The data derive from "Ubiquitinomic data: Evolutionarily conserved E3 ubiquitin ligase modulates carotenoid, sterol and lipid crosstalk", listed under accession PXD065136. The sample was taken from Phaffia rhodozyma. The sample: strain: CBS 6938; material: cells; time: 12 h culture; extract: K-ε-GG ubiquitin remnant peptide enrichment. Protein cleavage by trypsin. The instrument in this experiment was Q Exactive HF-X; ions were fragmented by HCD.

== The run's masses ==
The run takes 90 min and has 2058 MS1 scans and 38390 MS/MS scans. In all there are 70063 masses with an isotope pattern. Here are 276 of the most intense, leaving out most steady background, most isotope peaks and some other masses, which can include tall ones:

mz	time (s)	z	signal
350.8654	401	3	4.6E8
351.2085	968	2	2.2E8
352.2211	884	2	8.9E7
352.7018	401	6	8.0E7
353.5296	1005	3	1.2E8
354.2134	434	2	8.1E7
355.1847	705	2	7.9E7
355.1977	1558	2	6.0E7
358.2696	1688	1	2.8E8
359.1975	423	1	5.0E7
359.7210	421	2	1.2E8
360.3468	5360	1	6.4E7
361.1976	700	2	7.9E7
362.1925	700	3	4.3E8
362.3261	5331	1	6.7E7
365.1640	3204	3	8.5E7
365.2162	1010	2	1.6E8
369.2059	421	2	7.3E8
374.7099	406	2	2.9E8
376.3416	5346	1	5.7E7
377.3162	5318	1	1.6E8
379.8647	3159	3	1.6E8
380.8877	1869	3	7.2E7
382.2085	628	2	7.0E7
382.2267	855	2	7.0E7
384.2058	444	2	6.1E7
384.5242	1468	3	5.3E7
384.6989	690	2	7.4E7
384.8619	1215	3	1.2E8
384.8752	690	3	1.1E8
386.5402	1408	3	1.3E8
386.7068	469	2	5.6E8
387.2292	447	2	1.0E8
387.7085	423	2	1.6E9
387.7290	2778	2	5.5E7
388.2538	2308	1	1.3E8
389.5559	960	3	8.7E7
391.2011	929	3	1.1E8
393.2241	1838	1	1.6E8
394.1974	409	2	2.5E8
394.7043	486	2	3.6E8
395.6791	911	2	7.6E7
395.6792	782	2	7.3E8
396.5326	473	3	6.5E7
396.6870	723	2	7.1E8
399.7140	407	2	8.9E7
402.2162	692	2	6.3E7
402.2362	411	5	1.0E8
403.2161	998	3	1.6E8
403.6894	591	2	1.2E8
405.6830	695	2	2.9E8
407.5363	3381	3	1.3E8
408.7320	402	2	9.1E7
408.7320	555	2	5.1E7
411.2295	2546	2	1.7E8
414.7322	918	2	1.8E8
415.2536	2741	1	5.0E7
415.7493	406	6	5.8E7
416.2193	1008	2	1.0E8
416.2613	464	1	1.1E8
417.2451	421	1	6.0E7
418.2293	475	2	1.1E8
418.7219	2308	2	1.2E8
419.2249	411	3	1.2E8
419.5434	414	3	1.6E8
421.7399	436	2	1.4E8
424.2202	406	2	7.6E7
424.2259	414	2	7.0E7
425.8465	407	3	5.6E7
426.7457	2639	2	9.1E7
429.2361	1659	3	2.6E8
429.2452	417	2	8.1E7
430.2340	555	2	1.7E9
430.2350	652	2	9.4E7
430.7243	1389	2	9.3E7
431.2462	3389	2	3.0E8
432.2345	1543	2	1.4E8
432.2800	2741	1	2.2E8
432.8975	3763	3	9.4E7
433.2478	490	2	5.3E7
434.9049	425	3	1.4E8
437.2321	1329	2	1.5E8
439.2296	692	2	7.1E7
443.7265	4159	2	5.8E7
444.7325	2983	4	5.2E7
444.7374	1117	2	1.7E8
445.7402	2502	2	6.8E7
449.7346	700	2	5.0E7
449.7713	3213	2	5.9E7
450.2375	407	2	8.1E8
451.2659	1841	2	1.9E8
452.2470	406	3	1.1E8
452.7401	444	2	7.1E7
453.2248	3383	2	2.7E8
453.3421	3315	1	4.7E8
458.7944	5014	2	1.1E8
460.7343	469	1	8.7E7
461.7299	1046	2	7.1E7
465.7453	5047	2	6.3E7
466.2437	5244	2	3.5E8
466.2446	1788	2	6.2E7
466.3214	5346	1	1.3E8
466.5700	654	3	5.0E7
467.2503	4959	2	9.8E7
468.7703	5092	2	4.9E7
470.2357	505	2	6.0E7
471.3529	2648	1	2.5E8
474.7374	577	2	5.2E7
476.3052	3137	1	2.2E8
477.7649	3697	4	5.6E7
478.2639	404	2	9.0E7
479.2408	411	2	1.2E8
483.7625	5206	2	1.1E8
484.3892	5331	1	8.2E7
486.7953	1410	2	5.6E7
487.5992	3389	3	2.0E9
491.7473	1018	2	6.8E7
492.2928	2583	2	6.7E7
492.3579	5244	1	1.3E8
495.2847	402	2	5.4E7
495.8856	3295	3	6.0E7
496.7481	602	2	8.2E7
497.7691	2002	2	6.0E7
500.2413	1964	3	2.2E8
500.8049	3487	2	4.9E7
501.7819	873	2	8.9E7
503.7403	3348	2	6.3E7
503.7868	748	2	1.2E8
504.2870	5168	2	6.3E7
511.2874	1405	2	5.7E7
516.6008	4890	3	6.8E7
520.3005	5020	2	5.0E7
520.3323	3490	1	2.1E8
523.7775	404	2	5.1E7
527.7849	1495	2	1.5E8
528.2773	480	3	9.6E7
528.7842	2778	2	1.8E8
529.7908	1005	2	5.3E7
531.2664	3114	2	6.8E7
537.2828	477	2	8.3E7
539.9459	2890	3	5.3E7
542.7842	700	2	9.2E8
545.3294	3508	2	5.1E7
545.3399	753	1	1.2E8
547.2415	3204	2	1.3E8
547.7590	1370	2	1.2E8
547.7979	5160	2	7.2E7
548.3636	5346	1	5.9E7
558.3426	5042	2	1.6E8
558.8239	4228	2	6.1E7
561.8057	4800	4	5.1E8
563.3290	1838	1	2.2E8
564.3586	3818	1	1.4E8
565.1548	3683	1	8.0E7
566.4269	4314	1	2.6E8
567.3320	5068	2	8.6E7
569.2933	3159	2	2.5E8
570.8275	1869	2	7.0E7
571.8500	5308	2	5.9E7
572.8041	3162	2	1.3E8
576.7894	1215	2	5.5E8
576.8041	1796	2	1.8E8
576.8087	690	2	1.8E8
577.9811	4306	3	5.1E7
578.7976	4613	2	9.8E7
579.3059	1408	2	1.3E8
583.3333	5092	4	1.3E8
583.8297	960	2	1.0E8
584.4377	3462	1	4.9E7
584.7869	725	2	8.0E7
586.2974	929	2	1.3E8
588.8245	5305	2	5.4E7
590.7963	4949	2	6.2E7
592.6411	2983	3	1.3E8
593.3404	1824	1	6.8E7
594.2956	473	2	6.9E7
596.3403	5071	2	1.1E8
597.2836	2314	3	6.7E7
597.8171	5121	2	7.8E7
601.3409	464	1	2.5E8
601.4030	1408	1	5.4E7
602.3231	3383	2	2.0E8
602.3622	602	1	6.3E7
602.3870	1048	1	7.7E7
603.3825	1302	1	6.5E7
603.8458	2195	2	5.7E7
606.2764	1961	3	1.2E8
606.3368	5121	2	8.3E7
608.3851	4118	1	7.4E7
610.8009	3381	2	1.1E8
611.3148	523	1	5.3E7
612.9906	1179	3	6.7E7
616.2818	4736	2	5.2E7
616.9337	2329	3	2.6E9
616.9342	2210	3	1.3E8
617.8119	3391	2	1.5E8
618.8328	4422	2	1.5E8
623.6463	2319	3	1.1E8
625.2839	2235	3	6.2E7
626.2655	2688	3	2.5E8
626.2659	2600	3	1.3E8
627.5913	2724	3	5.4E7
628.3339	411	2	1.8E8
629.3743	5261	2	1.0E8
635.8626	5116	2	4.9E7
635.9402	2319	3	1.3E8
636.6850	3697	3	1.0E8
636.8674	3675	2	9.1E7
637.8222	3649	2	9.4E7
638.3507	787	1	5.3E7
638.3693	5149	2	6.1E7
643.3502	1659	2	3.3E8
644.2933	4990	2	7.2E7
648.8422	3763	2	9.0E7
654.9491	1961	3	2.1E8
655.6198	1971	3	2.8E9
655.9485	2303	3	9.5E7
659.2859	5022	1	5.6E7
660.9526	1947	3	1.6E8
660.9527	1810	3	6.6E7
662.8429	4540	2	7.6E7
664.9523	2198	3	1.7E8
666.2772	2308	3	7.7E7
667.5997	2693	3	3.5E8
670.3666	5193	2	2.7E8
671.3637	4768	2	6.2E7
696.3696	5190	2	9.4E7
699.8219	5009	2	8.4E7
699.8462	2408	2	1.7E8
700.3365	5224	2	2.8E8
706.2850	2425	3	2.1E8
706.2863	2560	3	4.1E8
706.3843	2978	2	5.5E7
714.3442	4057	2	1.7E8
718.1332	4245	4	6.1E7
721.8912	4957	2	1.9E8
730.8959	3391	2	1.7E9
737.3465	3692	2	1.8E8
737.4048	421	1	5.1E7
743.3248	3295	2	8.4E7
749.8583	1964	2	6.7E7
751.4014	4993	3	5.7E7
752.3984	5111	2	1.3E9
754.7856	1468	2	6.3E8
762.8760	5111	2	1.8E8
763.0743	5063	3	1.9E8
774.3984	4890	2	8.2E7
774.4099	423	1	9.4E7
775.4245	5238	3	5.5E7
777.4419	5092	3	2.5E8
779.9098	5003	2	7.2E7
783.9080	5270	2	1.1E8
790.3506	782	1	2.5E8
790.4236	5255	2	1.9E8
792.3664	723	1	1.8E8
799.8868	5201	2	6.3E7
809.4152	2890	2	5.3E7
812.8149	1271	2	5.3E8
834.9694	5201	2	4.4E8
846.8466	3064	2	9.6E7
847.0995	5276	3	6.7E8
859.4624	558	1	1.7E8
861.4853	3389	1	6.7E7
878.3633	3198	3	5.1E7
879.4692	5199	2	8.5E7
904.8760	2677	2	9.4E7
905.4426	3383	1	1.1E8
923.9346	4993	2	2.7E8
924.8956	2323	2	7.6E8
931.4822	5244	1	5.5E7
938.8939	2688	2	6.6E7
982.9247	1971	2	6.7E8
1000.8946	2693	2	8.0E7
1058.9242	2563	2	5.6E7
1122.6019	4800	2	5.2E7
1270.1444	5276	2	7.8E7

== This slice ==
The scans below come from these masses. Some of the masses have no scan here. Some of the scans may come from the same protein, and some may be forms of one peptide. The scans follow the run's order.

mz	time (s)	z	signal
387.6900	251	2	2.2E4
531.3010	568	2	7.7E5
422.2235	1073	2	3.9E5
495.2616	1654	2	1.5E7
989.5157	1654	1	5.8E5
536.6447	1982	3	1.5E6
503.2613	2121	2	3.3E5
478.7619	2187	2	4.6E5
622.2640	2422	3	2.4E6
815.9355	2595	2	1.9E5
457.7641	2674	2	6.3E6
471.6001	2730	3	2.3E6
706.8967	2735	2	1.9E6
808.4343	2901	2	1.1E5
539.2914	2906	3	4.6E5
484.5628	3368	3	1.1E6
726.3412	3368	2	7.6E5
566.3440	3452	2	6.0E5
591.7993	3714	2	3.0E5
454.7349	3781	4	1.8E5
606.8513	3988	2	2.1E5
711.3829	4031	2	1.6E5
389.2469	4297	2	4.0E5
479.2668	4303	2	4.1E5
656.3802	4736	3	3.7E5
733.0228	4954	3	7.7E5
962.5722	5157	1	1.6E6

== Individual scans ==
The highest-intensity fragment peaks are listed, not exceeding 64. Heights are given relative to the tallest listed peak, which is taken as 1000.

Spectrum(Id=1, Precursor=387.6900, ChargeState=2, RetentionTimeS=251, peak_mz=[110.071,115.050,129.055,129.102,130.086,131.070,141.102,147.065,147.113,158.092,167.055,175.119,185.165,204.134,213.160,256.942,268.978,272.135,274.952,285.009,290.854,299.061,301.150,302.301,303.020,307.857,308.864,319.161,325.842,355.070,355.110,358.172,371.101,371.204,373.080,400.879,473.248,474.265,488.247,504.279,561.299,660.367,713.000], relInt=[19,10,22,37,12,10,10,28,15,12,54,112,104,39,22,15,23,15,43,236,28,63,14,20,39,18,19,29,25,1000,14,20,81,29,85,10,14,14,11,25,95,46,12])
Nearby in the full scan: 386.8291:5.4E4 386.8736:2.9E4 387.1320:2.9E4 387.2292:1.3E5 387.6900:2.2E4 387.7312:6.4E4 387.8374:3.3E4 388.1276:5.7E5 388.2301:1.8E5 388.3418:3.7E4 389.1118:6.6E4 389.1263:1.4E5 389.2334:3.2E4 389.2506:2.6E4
Best candidate: no confident match

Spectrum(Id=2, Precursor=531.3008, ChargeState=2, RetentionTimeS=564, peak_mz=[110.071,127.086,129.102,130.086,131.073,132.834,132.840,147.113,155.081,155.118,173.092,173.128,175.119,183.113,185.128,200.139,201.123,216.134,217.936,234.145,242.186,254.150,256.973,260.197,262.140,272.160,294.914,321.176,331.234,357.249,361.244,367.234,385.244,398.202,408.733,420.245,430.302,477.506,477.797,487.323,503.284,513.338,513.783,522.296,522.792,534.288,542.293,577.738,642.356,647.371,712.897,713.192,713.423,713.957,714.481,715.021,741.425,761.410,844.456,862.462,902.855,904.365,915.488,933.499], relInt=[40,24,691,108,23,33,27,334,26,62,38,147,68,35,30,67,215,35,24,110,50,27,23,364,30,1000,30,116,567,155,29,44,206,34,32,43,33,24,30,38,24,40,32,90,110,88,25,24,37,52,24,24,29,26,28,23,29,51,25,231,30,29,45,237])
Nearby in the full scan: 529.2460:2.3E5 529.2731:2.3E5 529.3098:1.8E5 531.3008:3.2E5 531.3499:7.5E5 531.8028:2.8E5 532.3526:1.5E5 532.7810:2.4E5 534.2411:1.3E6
Best candidate: KATNINVSSK (prob. 99%)
Annotated peaks: 129.102: y1-H2O, 130.086: y1-NH3, 147.113: y1, 183.113: b2-NH3, 200.139: b2, 216.134: y2-H2O, 234.145: y2, 321.176: y3, 398.202: b4-NH3, 420.245: y4, 522.296: p-H2O++, 522.792: p-NH3++, 534.288: y5, 642.356: b6, 647.371: y6, 741.425: b7, 761.410: y7, 844.456: y8-H2O, 862.462: y8, 915.488: b9, 933.499: y9

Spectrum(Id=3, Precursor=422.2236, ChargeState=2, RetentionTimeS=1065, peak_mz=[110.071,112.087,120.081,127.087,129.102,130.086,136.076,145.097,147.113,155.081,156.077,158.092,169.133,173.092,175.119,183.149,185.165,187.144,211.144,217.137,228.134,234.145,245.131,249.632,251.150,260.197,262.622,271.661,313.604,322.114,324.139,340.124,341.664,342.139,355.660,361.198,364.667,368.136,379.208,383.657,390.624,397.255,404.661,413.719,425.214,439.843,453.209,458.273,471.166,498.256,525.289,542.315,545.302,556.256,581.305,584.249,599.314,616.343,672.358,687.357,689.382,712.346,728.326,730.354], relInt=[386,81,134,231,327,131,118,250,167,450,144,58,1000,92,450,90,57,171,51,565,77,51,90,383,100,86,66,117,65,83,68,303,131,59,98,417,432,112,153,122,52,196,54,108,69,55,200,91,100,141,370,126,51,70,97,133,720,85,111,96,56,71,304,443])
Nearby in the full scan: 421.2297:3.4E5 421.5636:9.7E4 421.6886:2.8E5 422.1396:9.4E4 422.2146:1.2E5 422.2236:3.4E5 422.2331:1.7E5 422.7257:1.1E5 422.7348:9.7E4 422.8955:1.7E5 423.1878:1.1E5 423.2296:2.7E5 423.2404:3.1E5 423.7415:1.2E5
Best candidate: LMSDHLK (prob. 95%)
Annotated peaks: 110.071: imm. H, 129.102: y1-H2O, 130.086: y1-NH3, 147.113: y1, 217.137: a2, 245.131: b2, 260.197: y2, 322.114: internal-SDH-H2O, 340.124: internal-SDH, 397.255: y3, 453.209: internal-SDHL, 471.166: internal-MSDH, 556.256: a5, 581.305: y5-H2O, 584.249: b5, 599.314: y5, 712.346: y6-H2O, 730.354: y6

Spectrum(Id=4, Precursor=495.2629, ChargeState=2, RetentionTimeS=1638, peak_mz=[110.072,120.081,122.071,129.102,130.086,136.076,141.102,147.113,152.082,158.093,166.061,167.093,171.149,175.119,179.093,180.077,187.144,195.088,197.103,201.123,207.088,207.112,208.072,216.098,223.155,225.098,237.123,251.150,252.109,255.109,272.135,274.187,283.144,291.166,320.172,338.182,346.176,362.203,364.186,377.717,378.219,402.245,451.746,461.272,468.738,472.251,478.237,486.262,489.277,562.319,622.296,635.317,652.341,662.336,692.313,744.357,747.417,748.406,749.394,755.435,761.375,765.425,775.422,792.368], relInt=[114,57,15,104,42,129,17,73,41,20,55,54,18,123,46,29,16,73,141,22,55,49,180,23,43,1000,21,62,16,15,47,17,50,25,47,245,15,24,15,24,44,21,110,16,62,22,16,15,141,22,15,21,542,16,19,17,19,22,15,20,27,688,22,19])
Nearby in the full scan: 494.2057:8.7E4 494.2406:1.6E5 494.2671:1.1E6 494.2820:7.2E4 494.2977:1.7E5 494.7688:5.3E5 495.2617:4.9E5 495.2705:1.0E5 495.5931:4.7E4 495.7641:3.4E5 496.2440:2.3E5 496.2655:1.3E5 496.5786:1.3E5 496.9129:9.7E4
Best candidate: SHLYSLNR (prob. 99%)
Annotated peaks: 110.072: imm. H, 136.076: imm. Y, 158.093: y1-NH3, 175.119: y1, 197.103: a2, 201.123: internal-SL, 207.088: b2-H2O, 223.155: internal-HL-CO, 225.098: b2, 251.150: internal-HL, 272.135: y2-NH3, 320.172: b3-H2O, 338.182: b3, 346.176: internal-LYS-H2O, 364.186: internal-LYS, 402.245: y3, 451.746: y7++, 472.251: y4-NH3, 489.277: y4, 635.317: y5-NH3, 652.341: y5, 747.417: y6-H2O, 765.425: y6

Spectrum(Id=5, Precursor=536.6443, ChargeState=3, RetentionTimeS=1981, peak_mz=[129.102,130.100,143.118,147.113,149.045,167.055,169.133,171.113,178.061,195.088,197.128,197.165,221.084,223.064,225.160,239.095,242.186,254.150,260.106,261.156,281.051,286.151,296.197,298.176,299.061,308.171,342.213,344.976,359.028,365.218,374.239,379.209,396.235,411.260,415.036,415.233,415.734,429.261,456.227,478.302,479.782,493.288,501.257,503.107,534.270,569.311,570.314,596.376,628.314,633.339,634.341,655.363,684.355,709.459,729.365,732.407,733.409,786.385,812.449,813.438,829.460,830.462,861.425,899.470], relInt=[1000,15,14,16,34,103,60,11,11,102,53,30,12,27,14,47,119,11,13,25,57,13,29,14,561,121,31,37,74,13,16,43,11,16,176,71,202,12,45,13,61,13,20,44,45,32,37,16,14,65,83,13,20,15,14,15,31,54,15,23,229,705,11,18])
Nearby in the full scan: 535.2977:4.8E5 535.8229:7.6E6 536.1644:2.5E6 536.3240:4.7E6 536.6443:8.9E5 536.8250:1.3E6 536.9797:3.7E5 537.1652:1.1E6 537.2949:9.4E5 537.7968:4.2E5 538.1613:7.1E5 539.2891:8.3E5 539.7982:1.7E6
Best candidate: AVKPTVLIGTSTHQR (prob. 90%)
Annotated peaks: 143.118: a2, 171.113: b2, 286.151: y2-NH3, 596.376: b6, 628.314: y5, 655.363: y12++, 709.459: b7, 729.365: y6, 786.385: y7, 899.470: y8

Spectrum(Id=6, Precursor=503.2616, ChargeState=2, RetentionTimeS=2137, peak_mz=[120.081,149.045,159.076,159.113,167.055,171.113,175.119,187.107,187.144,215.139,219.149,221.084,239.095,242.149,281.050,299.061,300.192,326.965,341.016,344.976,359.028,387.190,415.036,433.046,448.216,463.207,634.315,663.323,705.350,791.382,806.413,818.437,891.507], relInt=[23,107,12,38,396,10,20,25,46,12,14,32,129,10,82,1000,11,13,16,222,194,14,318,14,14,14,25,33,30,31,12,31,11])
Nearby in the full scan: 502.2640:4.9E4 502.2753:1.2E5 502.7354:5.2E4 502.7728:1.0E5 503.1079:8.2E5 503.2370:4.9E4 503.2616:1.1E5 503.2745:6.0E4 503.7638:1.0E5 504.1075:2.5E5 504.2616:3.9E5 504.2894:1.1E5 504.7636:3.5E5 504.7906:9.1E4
Best candidate: TLQSLAC[Carbamidomethyl]GR (prob. 90%)
Annotated peaks: 175.119: y1, 187.144: a2, 215.139: b2, 387.190: y7-H2O++, 463.207: y4, 663.323: y6, 791.382: y7

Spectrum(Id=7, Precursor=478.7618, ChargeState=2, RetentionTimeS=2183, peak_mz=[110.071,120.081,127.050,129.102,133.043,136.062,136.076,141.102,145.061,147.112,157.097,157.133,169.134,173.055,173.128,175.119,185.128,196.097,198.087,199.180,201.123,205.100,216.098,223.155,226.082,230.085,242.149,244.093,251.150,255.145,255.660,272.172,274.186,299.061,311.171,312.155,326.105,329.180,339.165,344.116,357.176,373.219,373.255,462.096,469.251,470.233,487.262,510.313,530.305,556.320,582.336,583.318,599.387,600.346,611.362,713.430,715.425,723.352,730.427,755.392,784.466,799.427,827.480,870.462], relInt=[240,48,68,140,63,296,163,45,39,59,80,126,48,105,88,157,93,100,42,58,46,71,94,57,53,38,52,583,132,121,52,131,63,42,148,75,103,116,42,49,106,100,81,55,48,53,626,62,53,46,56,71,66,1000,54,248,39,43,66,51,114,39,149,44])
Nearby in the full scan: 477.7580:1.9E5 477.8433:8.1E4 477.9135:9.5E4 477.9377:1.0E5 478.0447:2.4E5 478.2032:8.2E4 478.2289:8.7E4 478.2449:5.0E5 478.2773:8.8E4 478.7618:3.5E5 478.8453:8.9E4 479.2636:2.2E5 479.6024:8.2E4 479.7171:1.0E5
Best candidate: GDALLNTPR (prob. 99%)
Annotated peaks: 145.061: a2, 157.133: internal-AL-CO, 173.055: b2, 175.119: y1, 185.128: internal-AL, 216.098: a3, 226.082: b3-H2O, 244.093: b3, 255.145: y2-NH3, 272.172: y2, 329.180: a4, 339.165: b4-H2O, 357.176: b4, 373.219: y3, 469.251: y4-H2O, 470.233: y4-NH3, 487.262: y4, 582.336: y5-H2O, 583.318: y5-NH3, 600.346: y5, 713.430: y6, 784.466: y7

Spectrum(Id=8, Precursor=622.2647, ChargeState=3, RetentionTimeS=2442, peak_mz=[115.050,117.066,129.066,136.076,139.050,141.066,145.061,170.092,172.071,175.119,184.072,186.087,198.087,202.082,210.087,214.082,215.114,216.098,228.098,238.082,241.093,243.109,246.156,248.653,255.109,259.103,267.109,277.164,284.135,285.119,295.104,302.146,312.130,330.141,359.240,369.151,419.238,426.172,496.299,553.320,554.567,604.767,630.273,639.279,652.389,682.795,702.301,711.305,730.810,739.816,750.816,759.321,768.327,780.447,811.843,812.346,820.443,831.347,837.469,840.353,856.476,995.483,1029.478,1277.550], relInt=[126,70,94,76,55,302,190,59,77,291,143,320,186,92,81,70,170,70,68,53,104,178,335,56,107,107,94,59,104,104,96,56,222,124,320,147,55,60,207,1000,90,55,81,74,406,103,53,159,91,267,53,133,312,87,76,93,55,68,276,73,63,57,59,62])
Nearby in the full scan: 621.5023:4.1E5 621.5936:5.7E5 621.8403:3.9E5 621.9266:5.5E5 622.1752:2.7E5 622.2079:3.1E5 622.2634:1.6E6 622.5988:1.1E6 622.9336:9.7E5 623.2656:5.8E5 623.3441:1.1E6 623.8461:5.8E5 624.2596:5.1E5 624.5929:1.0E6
Best candidate: none found

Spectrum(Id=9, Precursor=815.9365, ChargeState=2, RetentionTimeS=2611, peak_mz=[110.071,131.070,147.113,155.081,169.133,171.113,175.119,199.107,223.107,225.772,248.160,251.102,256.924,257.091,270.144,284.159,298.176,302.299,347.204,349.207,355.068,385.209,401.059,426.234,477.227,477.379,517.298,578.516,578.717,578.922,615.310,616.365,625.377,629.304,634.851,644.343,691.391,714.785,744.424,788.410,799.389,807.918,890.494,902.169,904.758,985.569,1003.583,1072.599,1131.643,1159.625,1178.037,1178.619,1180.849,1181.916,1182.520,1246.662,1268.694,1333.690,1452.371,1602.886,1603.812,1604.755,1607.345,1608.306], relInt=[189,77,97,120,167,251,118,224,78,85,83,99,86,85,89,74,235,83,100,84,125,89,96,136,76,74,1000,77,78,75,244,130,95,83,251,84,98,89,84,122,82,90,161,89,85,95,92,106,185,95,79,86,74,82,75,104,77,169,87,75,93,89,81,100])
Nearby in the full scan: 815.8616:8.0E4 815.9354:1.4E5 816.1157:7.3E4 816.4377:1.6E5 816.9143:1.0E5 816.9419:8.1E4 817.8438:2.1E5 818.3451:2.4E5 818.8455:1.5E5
Best candidate: TPVSSSSGIAQVPATTK (prob. 99%)
Annotated peaks: 147.113: y1, 171.113: a2, 199.107: b2, 248.160: y2, 270.144: internal-PAT, 284.159: internal-PVS, 298.176: b3, 349.207: y3, 385.209: b4, 517.298: y5, 616.365: y6, 744.424: y7, 985.569: y10, 1072.599: y11, 1159.625: y12, 1246.662: y13, 1333.690: y14

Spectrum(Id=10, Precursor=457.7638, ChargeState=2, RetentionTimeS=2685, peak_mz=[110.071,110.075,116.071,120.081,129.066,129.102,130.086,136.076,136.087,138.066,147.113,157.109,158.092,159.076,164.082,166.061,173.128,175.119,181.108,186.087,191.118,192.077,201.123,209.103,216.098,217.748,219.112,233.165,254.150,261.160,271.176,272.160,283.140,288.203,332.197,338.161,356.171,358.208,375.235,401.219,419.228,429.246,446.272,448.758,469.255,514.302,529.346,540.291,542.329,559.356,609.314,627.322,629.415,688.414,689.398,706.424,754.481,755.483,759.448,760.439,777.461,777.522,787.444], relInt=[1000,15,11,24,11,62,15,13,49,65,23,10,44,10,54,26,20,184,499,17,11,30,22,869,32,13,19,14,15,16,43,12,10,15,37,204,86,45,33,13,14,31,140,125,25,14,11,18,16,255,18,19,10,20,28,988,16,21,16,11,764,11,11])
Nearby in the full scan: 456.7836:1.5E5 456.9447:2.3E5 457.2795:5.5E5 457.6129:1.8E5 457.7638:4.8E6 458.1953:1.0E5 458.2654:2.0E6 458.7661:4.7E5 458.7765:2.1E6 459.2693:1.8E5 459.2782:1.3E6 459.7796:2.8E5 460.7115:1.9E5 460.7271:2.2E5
Best candidate: HAFLASLR (prob. 99%)
Annotated peaks: 110.071: imm. H, 120.081: imm. F, 157.109: y1-H2O, 158.092: y1-NH3, 159.076: internal-AS, 173.128: internal-SL-CO, 175.119: y1, 181.108: a2, 191.118: internal-AF-CO, 201.123: internal-SL, 209.103: b2, 219.112: internal-AF, 233.165: internal-FL-CO, 254.150: internal-LAS-H2O, 261.160: internal-FL, 271.176: y2-NH3, 272.160: internal-LAS, 288.203: y2, 332.197: internal-AFL, 338.161: b3-H2O, 356.171: b3, 358.208: y3-NH3, 375.235: y3, 419.228: internal-FLAS, 429.246: y4-NH3, 446.272: y4, 448.758: p-H2O++, 469.255: b4, 540.291: b5, 542.329: y5-NH3, 559.356: y5, 609.314: b6-H2O, 627.322: b6, 688.414: y6-H2O, 689.398: y6-NH3, 706.424: y6, 759.448: y7-H2O, 760.439: y7-NH3, 777.461: y7

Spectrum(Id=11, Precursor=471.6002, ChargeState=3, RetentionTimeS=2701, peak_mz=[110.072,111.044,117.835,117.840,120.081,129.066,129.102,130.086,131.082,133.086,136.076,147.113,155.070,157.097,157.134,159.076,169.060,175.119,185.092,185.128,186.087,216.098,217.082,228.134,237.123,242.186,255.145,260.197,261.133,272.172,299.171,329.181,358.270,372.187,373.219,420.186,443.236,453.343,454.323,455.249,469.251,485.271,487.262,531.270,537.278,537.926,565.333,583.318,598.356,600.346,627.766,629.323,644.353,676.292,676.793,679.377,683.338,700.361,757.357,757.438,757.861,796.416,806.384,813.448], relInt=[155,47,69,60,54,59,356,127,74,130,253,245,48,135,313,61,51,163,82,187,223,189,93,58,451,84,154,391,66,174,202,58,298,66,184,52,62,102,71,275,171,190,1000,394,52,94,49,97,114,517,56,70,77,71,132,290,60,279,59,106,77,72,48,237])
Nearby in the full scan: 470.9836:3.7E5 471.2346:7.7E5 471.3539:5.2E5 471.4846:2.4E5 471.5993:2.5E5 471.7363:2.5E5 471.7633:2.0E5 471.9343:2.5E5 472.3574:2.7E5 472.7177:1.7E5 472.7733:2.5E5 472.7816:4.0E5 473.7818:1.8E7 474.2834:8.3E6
Compared with scan 7, the neutral mass is about 456.27 Da heavier. The peaks in common include that scan's y1, y2, y3, y4 and y5. Moved by the same mass: scan 7's b2 to 629.323 (b6 here), b3 to 700.361 (b7 here), b4 to 813.448 (b8 here).
Best candidate: TNLKGDALLNTPR (prob. 99%)
Annotated peaks: 175.119: y1, 216.098: b2, 255.145: y2-NH3, 272.172: y2, 329.181: b3, 372.187: internal-KGDA, 373.219: y3, 469.251: y4-H2O, 487.262: y4, 583.318: y5-NH3, 600.346: y5, 629.323: b6, 683.338: b7-NH3, 700.361: b7, 796.416: b8-NH3, 813.448: b8

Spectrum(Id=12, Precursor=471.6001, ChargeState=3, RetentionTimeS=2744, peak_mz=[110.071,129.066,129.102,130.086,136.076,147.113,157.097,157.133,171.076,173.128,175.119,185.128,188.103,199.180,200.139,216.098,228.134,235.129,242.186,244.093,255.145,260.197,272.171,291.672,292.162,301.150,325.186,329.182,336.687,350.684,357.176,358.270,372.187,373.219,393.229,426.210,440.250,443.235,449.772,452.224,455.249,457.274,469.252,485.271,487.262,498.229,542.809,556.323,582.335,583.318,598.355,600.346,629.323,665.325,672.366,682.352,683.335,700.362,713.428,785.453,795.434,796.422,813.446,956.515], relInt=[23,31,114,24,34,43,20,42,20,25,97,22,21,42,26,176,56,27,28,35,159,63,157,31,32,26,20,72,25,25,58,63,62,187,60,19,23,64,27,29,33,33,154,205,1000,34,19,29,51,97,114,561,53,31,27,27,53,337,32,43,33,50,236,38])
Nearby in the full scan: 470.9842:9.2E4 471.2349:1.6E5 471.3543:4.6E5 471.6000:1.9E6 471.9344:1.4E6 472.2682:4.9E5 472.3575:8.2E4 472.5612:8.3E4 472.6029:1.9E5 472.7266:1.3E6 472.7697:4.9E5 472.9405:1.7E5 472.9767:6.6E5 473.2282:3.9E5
Same precursor as scan 11. The peaks in common include scan 11's b6, b7, b8, y1, y2, y3, y4 and y5.
Best candidate: TNLKGDALLNTPR (prob. 99%)
Annotated peaks: 157.133: internal-AL-CO, 175.119: y1, 185.128: internal-AL, 188.103: a2, 200.139: internal-NL-CO, 216.098: b2, 228.134: internal-NL, 235.129: y4-H2O++, 242.186: internal-LK, 244.093: internal-GDA, 255.145: y2-NH3, 272.171: y2, 291.672: y5-H2O++, 292.162: y5-NH3++, 301.150: internal-KGD, 329.182: b3, 350.684: b7++, 357.176: internal-GDAL, 372.187: internal-KGDA, 373.219: y3, 440.250: b4-NH3, 457.274: b4, 469.252: y4-H2O, 487.262: y4, 542.809: y10++, 582.335: y5-H2O, 583.318: y5-NH3, 600.346: y5, 629.323: b6, 672.366: a7, 682.352: b7-H2O, 683.335: b7-NH3, 700.362: b7, 713.428: y6, 785.453: a8, 795.434: b8-H2O, 796.422: b8-NH3, 813.446: b8, 956.515: y9

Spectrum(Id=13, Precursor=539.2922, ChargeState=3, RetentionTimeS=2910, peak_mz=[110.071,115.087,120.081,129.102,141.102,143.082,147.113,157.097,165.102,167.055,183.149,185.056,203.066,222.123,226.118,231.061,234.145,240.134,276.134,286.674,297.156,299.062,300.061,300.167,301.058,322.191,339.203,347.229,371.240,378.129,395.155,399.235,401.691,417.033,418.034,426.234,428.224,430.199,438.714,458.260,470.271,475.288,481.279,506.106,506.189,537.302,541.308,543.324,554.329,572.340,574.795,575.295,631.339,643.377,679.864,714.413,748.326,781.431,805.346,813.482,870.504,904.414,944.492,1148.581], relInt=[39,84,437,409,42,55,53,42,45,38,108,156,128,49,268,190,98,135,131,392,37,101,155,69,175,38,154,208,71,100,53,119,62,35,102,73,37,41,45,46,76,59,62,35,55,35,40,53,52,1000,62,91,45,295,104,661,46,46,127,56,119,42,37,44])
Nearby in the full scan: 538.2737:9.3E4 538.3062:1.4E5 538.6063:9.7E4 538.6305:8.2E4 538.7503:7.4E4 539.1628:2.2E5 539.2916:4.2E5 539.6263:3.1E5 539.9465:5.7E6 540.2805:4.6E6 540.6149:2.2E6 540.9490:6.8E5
Best candidate: EKPIGFYHTGPTLR (prob. 90%)
Annotated peaks: 110.071: imm. H, 120.081: imm. F, 240.134: b2-H2O, 371.240: y3-H2O, 543.324: y5, 574.795: y10++, 631.339: y11++, 679.864: y12++, 781.431: y7, 944.492: y8, 1148.581: y10

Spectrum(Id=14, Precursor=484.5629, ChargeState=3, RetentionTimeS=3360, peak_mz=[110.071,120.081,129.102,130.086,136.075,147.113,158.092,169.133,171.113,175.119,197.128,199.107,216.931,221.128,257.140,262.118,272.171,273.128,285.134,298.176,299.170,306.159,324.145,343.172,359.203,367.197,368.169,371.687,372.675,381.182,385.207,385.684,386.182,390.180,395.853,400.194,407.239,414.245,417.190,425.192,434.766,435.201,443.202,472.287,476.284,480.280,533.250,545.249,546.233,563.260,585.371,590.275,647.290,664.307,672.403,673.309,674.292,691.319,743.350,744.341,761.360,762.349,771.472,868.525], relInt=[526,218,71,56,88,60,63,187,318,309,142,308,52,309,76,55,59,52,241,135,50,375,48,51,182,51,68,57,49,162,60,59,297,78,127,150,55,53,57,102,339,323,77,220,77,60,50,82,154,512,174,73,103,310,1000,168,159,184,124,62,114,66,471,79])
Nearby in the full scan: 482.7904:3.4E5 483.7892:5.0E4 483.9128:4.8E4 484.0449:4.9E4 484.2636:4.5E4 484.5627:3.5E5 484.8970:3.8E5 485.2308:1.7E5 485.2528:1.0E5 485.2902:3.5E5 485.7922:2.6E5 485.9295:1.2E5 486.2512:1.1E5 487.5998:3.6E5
Best candidate: TFHFGTPTQEMR (prob. 99%)
Annotated peaks: 110.071: imm. H, 120.081: imm. F, 158.092: y1-NH3, 175.119: y1, 221.128: a2, 257.140: internal-FH-CO, 273.128: y4-H2O++, 285.134: internal-FH, 306.159: y2, 324.145: y5-NH3++, 368.169: b3-H2O, 381.182: y6++, 385.684: b7-H2O++, 386.182: b3, 417.190: y3-H2O, 435.201: y3, 443.202: internal-HFGT, 533.250: b4, 545.249: y4-H2O, 546.233: y4-NH3, 563.260: y4, 590.275: b5, 664.307: y5, 673.309: b6-H2O, 691.319: b6, 743.350: y6-H2O, 761.360: y6
Probable second peptide in the scan: TPVSLLSPR [z=2] - 199.107: b2, 272.171: y2, 298.176: b3, 359.203: y3, 385.207: b4, 472.287: y4, 585.371: y5, 672.403: y6, 771.472: y7, 868.525: y8

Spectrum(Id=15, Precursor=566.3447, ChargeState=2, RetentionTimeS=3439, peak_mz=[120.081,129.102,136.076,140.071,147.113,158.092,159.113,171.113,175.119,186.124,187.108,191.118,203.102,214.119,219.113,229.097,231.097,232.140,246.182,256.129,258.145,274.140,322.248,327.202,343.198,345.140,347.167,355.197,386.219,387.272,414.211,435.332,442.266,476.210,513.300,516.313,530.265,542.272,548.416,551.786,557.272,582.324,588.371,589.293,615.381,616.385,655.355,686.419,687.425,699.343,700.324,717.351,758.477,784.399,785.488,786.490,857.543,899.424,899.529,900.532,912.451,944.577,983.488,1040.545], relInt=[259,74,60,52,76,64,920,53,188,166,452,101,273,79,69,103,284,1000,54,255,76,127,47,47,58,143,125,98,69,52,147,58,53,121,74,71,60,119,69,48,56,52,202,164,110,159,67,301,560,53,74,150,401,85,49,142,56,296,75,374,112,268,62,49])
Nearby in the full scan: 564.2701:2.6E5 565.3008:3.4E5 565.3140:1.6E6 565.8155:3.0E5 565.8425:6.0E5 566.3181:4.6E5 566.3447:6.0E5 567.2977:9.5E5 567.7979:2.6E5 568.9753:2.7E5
Best candidate: SVSVAVATAVVK picked at isotope +1 (prob. 99%)
Annotated peaks: 129.102: y1-H2O, 147.113: y1, 159.113: a2, 187.108: b2, 246.182: y2, 256.129: b3-H2O, 258.145: internal-SVA, 274.140: b3, 343.198: internal-AVAT, 355.197: b4-H2O, 588.371: y6, 758.477: y8, 857.543: y9, 944.577: y10

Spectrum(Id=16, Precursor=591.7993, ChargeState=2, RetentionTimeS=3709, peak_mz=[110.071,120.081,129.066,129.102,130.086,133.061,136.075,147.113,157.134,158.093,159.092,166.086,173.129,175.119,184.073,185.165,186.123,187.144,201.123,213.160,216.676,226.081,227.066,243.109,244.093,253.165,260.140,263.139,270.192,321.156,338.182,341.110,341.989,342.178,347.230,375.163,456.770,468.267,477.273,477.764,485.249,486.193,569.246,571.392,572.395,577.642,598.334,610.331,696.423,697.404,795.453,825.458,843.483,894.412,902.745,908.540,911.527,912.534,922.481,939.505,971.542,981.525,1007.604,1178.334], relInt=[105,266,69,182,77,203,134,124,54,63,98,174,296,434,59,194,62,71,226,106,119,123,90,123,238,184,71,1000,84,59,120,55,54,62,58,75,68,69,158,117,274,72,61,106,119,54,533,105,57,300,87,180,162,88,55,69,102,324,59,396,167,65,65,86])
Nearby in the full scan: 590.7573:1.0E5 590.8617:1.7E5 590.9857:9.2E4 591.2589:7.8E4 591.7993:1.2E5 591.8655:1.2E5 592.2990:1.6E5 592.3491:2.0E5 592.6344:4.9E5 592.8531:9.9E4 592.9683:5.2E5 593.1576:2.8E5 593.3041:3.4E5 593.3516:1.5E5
Best candidate: DQNQVLFYR (prob. 99%)
Annotated peaks: 120.081: imm. F, 136.075: imm. Y, 158.093: y1-NH3, 175.119: y1, 226.081: b2-H2O, 227.066: b2-NH3, 244.093: b2, 321.156: y2-NH3, 338.182: y2, 341.110: b3-NH3, 342.178: internal-NQV, 485.249: y3, 486.193: b4, 598.334: y4, 697.404: y5, 825.458: y6, 922.481: y7-NH3, 939.505: y7

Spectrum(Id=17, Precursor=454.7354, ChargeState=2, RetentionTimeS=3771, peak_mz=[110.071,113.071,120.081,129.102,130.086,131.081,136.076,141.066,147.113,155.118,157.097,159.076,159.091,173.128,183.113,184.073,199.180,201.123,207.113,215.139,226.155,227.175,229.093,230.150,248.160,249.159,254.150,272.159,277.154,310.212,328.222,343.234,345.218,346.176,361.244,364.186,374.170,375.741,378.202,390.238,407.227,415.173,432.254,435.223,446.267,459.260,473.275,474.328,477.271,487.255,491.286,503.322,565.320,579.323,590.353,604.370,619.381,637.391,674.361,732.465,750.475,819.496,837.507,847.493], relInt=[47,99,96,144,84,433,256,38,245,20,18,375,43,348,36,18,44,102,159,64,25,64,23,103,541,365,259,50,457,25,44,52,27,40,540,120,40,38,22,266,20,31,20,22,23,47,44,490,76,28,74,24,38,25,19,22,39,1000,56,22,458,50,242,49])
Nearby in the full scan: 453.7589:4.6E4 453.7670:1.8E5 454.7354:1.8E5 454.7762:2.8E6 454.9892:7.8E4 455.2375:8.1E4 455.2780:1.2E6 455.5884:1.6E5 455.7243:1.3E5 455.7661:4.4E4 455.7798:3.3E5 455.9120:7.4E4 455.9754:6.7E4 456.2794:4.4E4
Best candidate: no reliable match
Part of the spectrum fits: ASLYILTK [z=2] - 147.113: y1, 159.076: b2, 248.160: y2, 272.159: b3, 361.244: y3, 435.223: b4, 474.328: y4, 637.391: y5, 750.475: y6, 837.507: y7

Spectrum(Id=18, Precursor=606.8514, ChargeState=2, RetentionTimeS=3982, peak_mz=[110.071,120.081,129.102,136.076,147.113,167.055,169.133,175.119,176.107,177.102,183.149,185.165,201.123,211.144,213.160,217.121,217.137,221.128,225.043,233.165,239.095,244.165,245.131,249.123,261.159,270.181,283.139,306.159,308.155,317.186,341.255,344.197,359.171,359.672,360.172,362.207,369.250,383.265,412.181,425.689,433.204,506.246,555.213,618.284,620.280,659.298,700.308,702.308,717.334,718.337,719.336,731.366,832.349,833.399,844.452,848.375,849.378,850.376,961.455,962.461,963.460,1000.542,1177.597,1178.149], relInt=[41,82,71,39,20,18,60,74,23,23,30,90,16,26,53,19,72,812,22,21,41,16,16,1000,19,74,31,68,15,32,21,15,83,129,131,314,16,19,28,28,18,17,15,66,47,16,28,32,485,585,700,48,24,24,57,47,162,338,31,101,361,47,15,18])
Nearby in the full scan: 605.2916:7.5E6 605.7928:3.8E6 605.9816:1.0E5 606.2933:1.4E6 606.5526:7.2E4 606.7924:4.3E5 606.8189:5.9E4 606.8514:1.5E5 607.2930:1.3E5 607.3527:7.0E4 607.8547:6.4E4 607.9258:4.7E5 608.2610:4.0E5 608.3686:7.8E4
Best candidate: VLGVLLGQNDGK (prob. 90%)
Annotated peaks: 129.102: y1-H2O, 147.113: y1, 185.165: a2, 213.160: b2, 270.181: b3, 341.255: a4, 369.250: b4, 433.204: y4, 618.284: y6, 731.366: y7, 844.452: y8, 1000.542: y10
Probable second peptide in the scan: TFIMPGQEMR [z=2] - 175.119: y1, 249.123: b2, 306.159: y2, 362.207: b3, 620.280: y5, 717.334: y6, 848.375: y7, 961.455: y8

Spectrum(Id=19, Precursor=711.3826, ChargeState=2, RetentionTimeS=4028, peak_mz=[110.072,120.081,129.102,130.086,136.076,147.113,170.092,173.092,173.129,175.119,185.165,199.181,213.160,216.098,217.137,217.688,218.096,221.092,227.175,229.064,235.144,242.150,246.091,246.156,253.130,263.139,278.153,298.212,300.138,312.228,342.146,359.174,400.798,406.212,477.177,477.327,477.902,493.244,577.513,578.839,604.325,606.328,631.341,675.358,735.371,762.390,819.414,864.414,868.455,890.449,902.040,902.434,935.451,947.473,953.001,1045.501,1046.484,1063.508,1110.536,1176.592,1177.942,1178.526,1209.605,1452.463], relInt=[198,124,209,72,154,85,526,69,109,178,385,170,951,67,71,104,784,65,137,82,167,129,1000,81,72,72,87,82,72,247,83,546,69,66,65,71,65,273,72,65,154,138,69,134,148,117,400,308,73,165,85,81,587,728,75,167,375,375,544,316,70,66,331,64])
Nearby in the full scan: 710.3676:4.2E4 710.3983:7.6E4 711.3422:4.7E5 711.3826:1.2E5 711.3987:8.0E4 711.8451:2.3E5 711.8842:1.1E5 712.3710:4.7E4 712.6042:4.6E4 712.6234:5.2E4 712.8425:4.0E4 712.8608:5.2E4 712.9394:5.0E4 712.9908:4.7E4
Best candidate: IVVYGAGSAGMGIAR (prob. 99%)
Annotated peaks: 136.076: imm. Y, 175.119: y1, 185.165: a2, 213.160: b2, 216.098: internal-AGS, 221.092: internal-YG, 235.144: internal-VY-CO, 242.150: internal-GIA, 246.156: y2, 263.139: internal-VY, 312.228: b3, 604.325: y6, 675.358: y7, 762.390: y8, 819.414: y9, 890.449: y10, 947.473: y11, 1110.536: y12, 1209.605: y13
Probable second peptide in the scan: NMIQAEELSQMK [z=2] - 147.113: y1, 246.091: b2, 278.153: y2, 359.174: b3, 406.212: y3, 493.244: y4, 606.328: y5, 735.371: y6, 864.414: y7, 935.451: y8, 1063.508: y9, 1176.592: y10

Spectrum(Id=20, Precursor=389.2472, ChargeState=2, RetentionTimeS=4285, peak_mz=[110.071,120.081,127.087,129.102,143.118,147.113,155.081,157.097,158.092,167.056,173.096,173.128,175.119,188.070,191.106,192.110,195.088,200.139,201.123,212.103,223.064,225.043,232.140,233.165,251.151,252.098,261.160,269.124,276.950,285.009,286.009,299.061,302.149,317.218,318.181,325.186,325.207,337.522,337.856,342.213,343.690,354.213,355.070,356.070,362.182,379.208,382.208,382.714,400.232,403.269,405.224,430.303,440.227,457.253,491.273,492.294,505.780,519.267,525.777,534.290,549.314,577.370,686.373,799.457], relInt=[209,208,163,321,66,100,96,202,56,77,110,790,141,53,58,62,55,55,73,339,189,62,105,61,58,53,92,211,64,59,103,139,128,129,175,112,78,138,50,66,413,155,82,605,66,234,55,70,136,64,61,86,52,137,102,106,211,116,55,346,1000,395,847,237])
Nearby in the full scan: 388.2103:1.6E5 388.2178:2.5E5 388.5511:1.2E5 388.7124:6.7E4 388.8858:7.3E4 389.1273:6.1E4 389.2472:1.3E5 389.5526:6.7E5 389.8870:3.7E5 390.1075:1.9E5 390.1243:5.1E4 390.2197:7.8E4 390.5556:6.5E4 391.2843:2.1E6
Best candidate: SIFLGIK (prob. 90%)
Annotated peaks: 120.081: imm. F, 129.102: y1-H2O, 147.113: y1, 173.128: a2, 201.123: b2, 317.218: y3, 430.303: y4, 577.370: y5

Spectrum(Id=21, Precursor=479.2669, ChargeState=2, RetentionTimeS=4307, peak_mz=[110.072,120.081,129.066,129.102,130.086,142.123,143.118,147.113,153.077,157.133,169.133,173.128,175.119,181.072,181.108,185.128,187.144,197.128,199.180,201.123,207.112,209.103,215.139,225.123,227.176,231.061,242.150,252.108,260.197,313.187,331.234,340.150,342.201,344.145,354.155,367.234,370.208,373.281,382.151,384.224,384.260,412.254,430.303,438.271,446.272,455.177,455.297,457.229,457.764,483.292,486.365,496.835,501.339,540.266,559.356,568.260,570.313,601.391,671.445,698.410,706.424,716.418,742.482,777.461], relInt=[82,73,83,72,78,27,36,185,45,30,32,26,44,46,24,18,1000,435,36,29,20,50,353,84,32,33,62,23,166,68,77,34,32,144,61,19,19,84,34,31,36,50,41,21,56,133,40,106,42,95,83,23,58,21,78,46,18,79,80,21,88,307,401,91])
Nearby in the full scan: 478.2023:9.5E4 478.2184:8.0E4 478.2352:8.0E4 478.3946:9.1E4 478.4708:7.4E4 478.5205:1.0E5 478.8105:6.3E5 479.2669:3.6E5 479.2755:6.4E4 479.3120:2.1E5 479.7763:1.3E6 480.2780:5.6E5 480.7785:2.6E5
Best candidate: [Carbamyl]-HAFLASLR (prob. 40%)
Annotated peaks: 110.072: imm. H, 120.081: imm. F, 153.077: a1, 175.119: y1, 181.072: b1, 252.108: b2, 446.272: y4, 559.356: y5, 706.424: y6, 777.461: y7

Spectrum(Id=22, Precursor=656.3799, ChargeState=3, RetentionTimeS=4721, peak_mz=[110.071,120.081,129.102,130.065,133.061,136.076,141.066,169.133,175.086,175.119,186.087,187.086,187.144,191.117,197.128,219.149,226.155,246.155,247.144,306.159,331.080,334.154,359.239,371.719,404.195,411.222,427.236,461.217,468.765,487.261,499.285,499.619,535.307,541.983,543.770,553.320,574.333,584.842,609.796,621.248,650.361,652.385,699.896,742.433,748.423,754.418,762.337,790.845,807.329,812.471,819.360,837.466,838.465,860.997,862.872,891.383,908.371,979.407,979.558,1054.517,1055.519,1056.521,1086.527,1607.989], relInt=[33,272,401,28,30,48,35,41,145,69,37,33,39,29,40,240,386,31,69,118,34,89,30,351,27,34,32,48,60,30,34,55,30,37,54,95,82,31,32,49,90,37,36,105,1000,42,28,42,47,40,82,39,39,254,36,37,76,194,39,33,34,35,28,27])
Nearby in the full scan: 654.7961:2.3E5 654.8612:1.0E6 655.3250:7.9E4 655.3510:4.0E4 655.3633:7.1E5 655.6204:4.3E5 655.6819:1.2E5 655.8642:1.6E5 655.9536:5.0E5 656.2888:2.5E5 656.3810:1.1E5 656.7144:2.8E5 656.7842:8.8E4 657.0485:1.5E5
Best candidate: FVPKPVMVIVDVRPTGGR (prob. 99%)
Annotated peaks: 120.081: imm. F, 169.133: internal-VP-CO, 175.119: y1, 197.128: internal-VP, 219.149: a2, 226.155: internal-PK, 247.144: b2, 371.719: y7++, 427.236: internal-PVMV, 487.261: y5, 535.307: y10++, 541.983: y15+++, 574.333: y16+++, 584.842: y11++, 650.361: y12++, 699.896: y13++, 742.433: y7, 748.423: y14++, 812.471: y15++, 860.997: y16++
Probable second peptide in the scan: GGAGSGGGSC[Carbamidomethyl]YGC[Carbamidomethyl]GQVGHLAR [z=3] - 186.087: b3, 246.155: y2, 359.239: y3, 553.320: y5, 652.385: y6, 837.466: y8, 1054.517: y10

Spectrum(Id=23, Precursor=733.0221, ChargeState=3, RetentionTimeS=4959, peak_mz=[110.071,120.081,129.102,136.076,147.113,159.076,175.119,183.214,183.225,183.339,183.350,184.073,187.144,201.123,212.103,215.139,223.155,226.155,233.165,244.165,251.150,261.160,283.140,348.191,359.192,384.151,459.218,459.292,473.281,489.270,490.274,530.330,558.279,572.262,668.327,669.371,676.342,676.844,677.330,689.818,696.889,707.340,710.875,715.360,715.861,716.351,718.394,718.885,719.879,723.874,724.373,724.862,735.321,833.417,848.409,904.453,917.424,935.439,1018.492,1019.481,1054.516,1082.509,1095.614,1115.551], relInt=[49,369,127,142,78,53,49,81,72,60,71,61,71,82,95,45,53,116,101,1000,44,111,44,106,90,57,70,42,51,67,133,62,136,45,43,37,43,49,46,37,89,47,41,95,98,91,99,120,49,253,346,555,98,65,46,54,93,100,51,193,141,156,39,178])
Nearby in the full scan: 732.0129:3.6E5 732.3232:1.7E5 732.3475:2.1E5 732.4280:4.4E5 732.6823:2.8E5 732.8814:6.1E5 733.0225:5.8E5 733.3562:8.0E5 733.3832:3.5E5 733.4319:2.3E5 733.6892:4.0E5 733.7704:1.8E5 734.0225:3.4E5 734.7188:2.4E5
Best candidate: RPTGC[Carbamidomethyl]YISFPNADGMAAQLK (prob. 99%)
Annotated peaks: 120.081: imm. F, 129.102: y1-H2O, 136.076: imm. Y, 147.113: y1, 283.140: internal-PNA, 348.191: internal-ISF, 459.218: b8-H2O++, 459.292: y4, 530.330: y5, 558.279: y11++, 572.262: b5, 718.394: y7, 735.321: b6, 833.417: y8, 848.409: b7, 904.453: y9, 917.424: b8-H2O, 935.439: b8, 1018.492: y10, 1054.516: a9, 1082.509: b9, 1115.551: y11

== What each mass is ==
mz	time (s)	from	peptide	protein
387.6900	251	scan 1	unknown	-
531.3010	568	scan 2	KATNINVSSK	Malic enzyme (A0A0F7SWB5)
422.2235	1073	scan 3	LMSDHLK	Malic enzyme (A0A0F7SWB5)
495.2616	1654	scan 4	SHLYSLNR	Malic enzyme (A0A0F7SWB5)
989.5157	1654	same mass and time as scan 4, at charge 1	SHLYSLNR	Malic enzyme (A0A0F7SWB5)
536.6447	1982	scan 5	AVKPTVLIGTSTHQR	Malic enzyme (A0A0F7SWB5)
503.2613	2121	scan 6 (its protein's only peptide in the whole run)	TLQSLAC[Carbamidomethyl]GR	Ubiquitin-protein ligase (A0A0F7SYC4) (rests on one peptide)
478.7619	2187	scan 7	GDALLNTPR	Malic enzyme (A0A0F7SWB5)
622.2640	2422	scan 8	unknown	-
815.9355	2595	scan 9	TPVSSSSGIAQVPATTK	mRNA cap guanine-N(7) methyltransferase (A0A0F7SFP3)
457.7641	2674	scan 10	HAFLASLR	Malic enzyme (A0A0F7SWB5)
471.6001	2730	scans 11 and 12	TNLKGDALLNTPR	Malic enzyme (A0A0F7SWB5)
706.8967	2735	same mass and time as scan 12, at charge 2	TNLKGDALLNTPR	Malic enzyme (A0A0F7SWB5)
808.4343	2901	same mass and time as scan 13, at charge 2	EKPIGFYHTGPTLR	26S proteasome regulatory complex, subunit RPN8/PSMD7 (A0A0F7SF86)
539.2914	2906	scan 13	EKPIGFYHTGPTLR	26S proteasome regulatory complex, subunit RPN8/PSMD7 (A0A0F7SF86)
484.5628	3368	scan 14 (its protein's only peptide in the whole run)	TFHFGTPTQEMR	Creatinase aminopeptidase (A0A0F7SIZ9) (rests on one peptide)
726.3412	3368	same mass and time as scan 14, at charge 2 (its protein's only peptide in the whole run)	TFHFGTPTQEMR	Creatinase aminopeptidase (A0A0F7SIZ9) (rests on one peptide)
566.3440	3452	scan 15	SVSVAVATAVVK picked at isotope +1	Malic enzyme (A0A0F7SWB5)
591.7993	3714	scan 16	DQNQVLFYR	Malic enzyme (A0A0F7SWB5)
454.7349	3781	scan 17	unknown	-
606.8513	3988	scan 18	VLGVLLGQNDGK	26S proteasome regulatory complex, subunit RPN8/PSMD7 (A0A0F7SF86)
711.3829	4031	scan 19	IVVYGAGSAGMGIAR	Malic enzyme (A0A0F7SWB5)
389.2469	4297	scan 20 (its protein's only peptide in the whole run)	SIFLGIK	RNase P/RNase MRP subunit POP5 (A0A0F7SYD2) (rests on one peptide)
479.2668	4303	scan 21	[Carbamyl]-HAFLASLR (only a guess)	Malic enzyme (A0A0F7SWB5), if the peptide is right
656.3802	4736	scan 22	FVPKPVMVIVDVRPTGGR	26S proteasome regulatory complex, subunit RPN8/PSMD7 (A0A0F7SF86)
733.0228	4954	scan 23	RPTGC[Carbamidomethyl]YISFPNADGMAAQLK	Malic enzyme (A0A0F7SWB5)
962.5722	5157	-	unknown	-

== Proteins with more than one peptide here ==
- Scans 2, 3, 4, 5, 7, 10, 11, 12, 15, 16, 19 and 23: 11 peptides of Malic enzyme (A0A0F7SWB5, Phaffia rhodozyma). These scans cover residues 27-36, 45-57, 106-129, 153-180, 349-363, 436-450 and 574-585 of its 626 residues. Scan 21 may belong here too.
- Scans 13, 18 and 22: 3 peptides of 26S proteasome regulatory complex, subunit RPN8/PSMD7 (A0A0F7SF86, Phaffia rhodozyma). These scans cover residues 41-52, 95-108 and 121-138 of its 346 residues.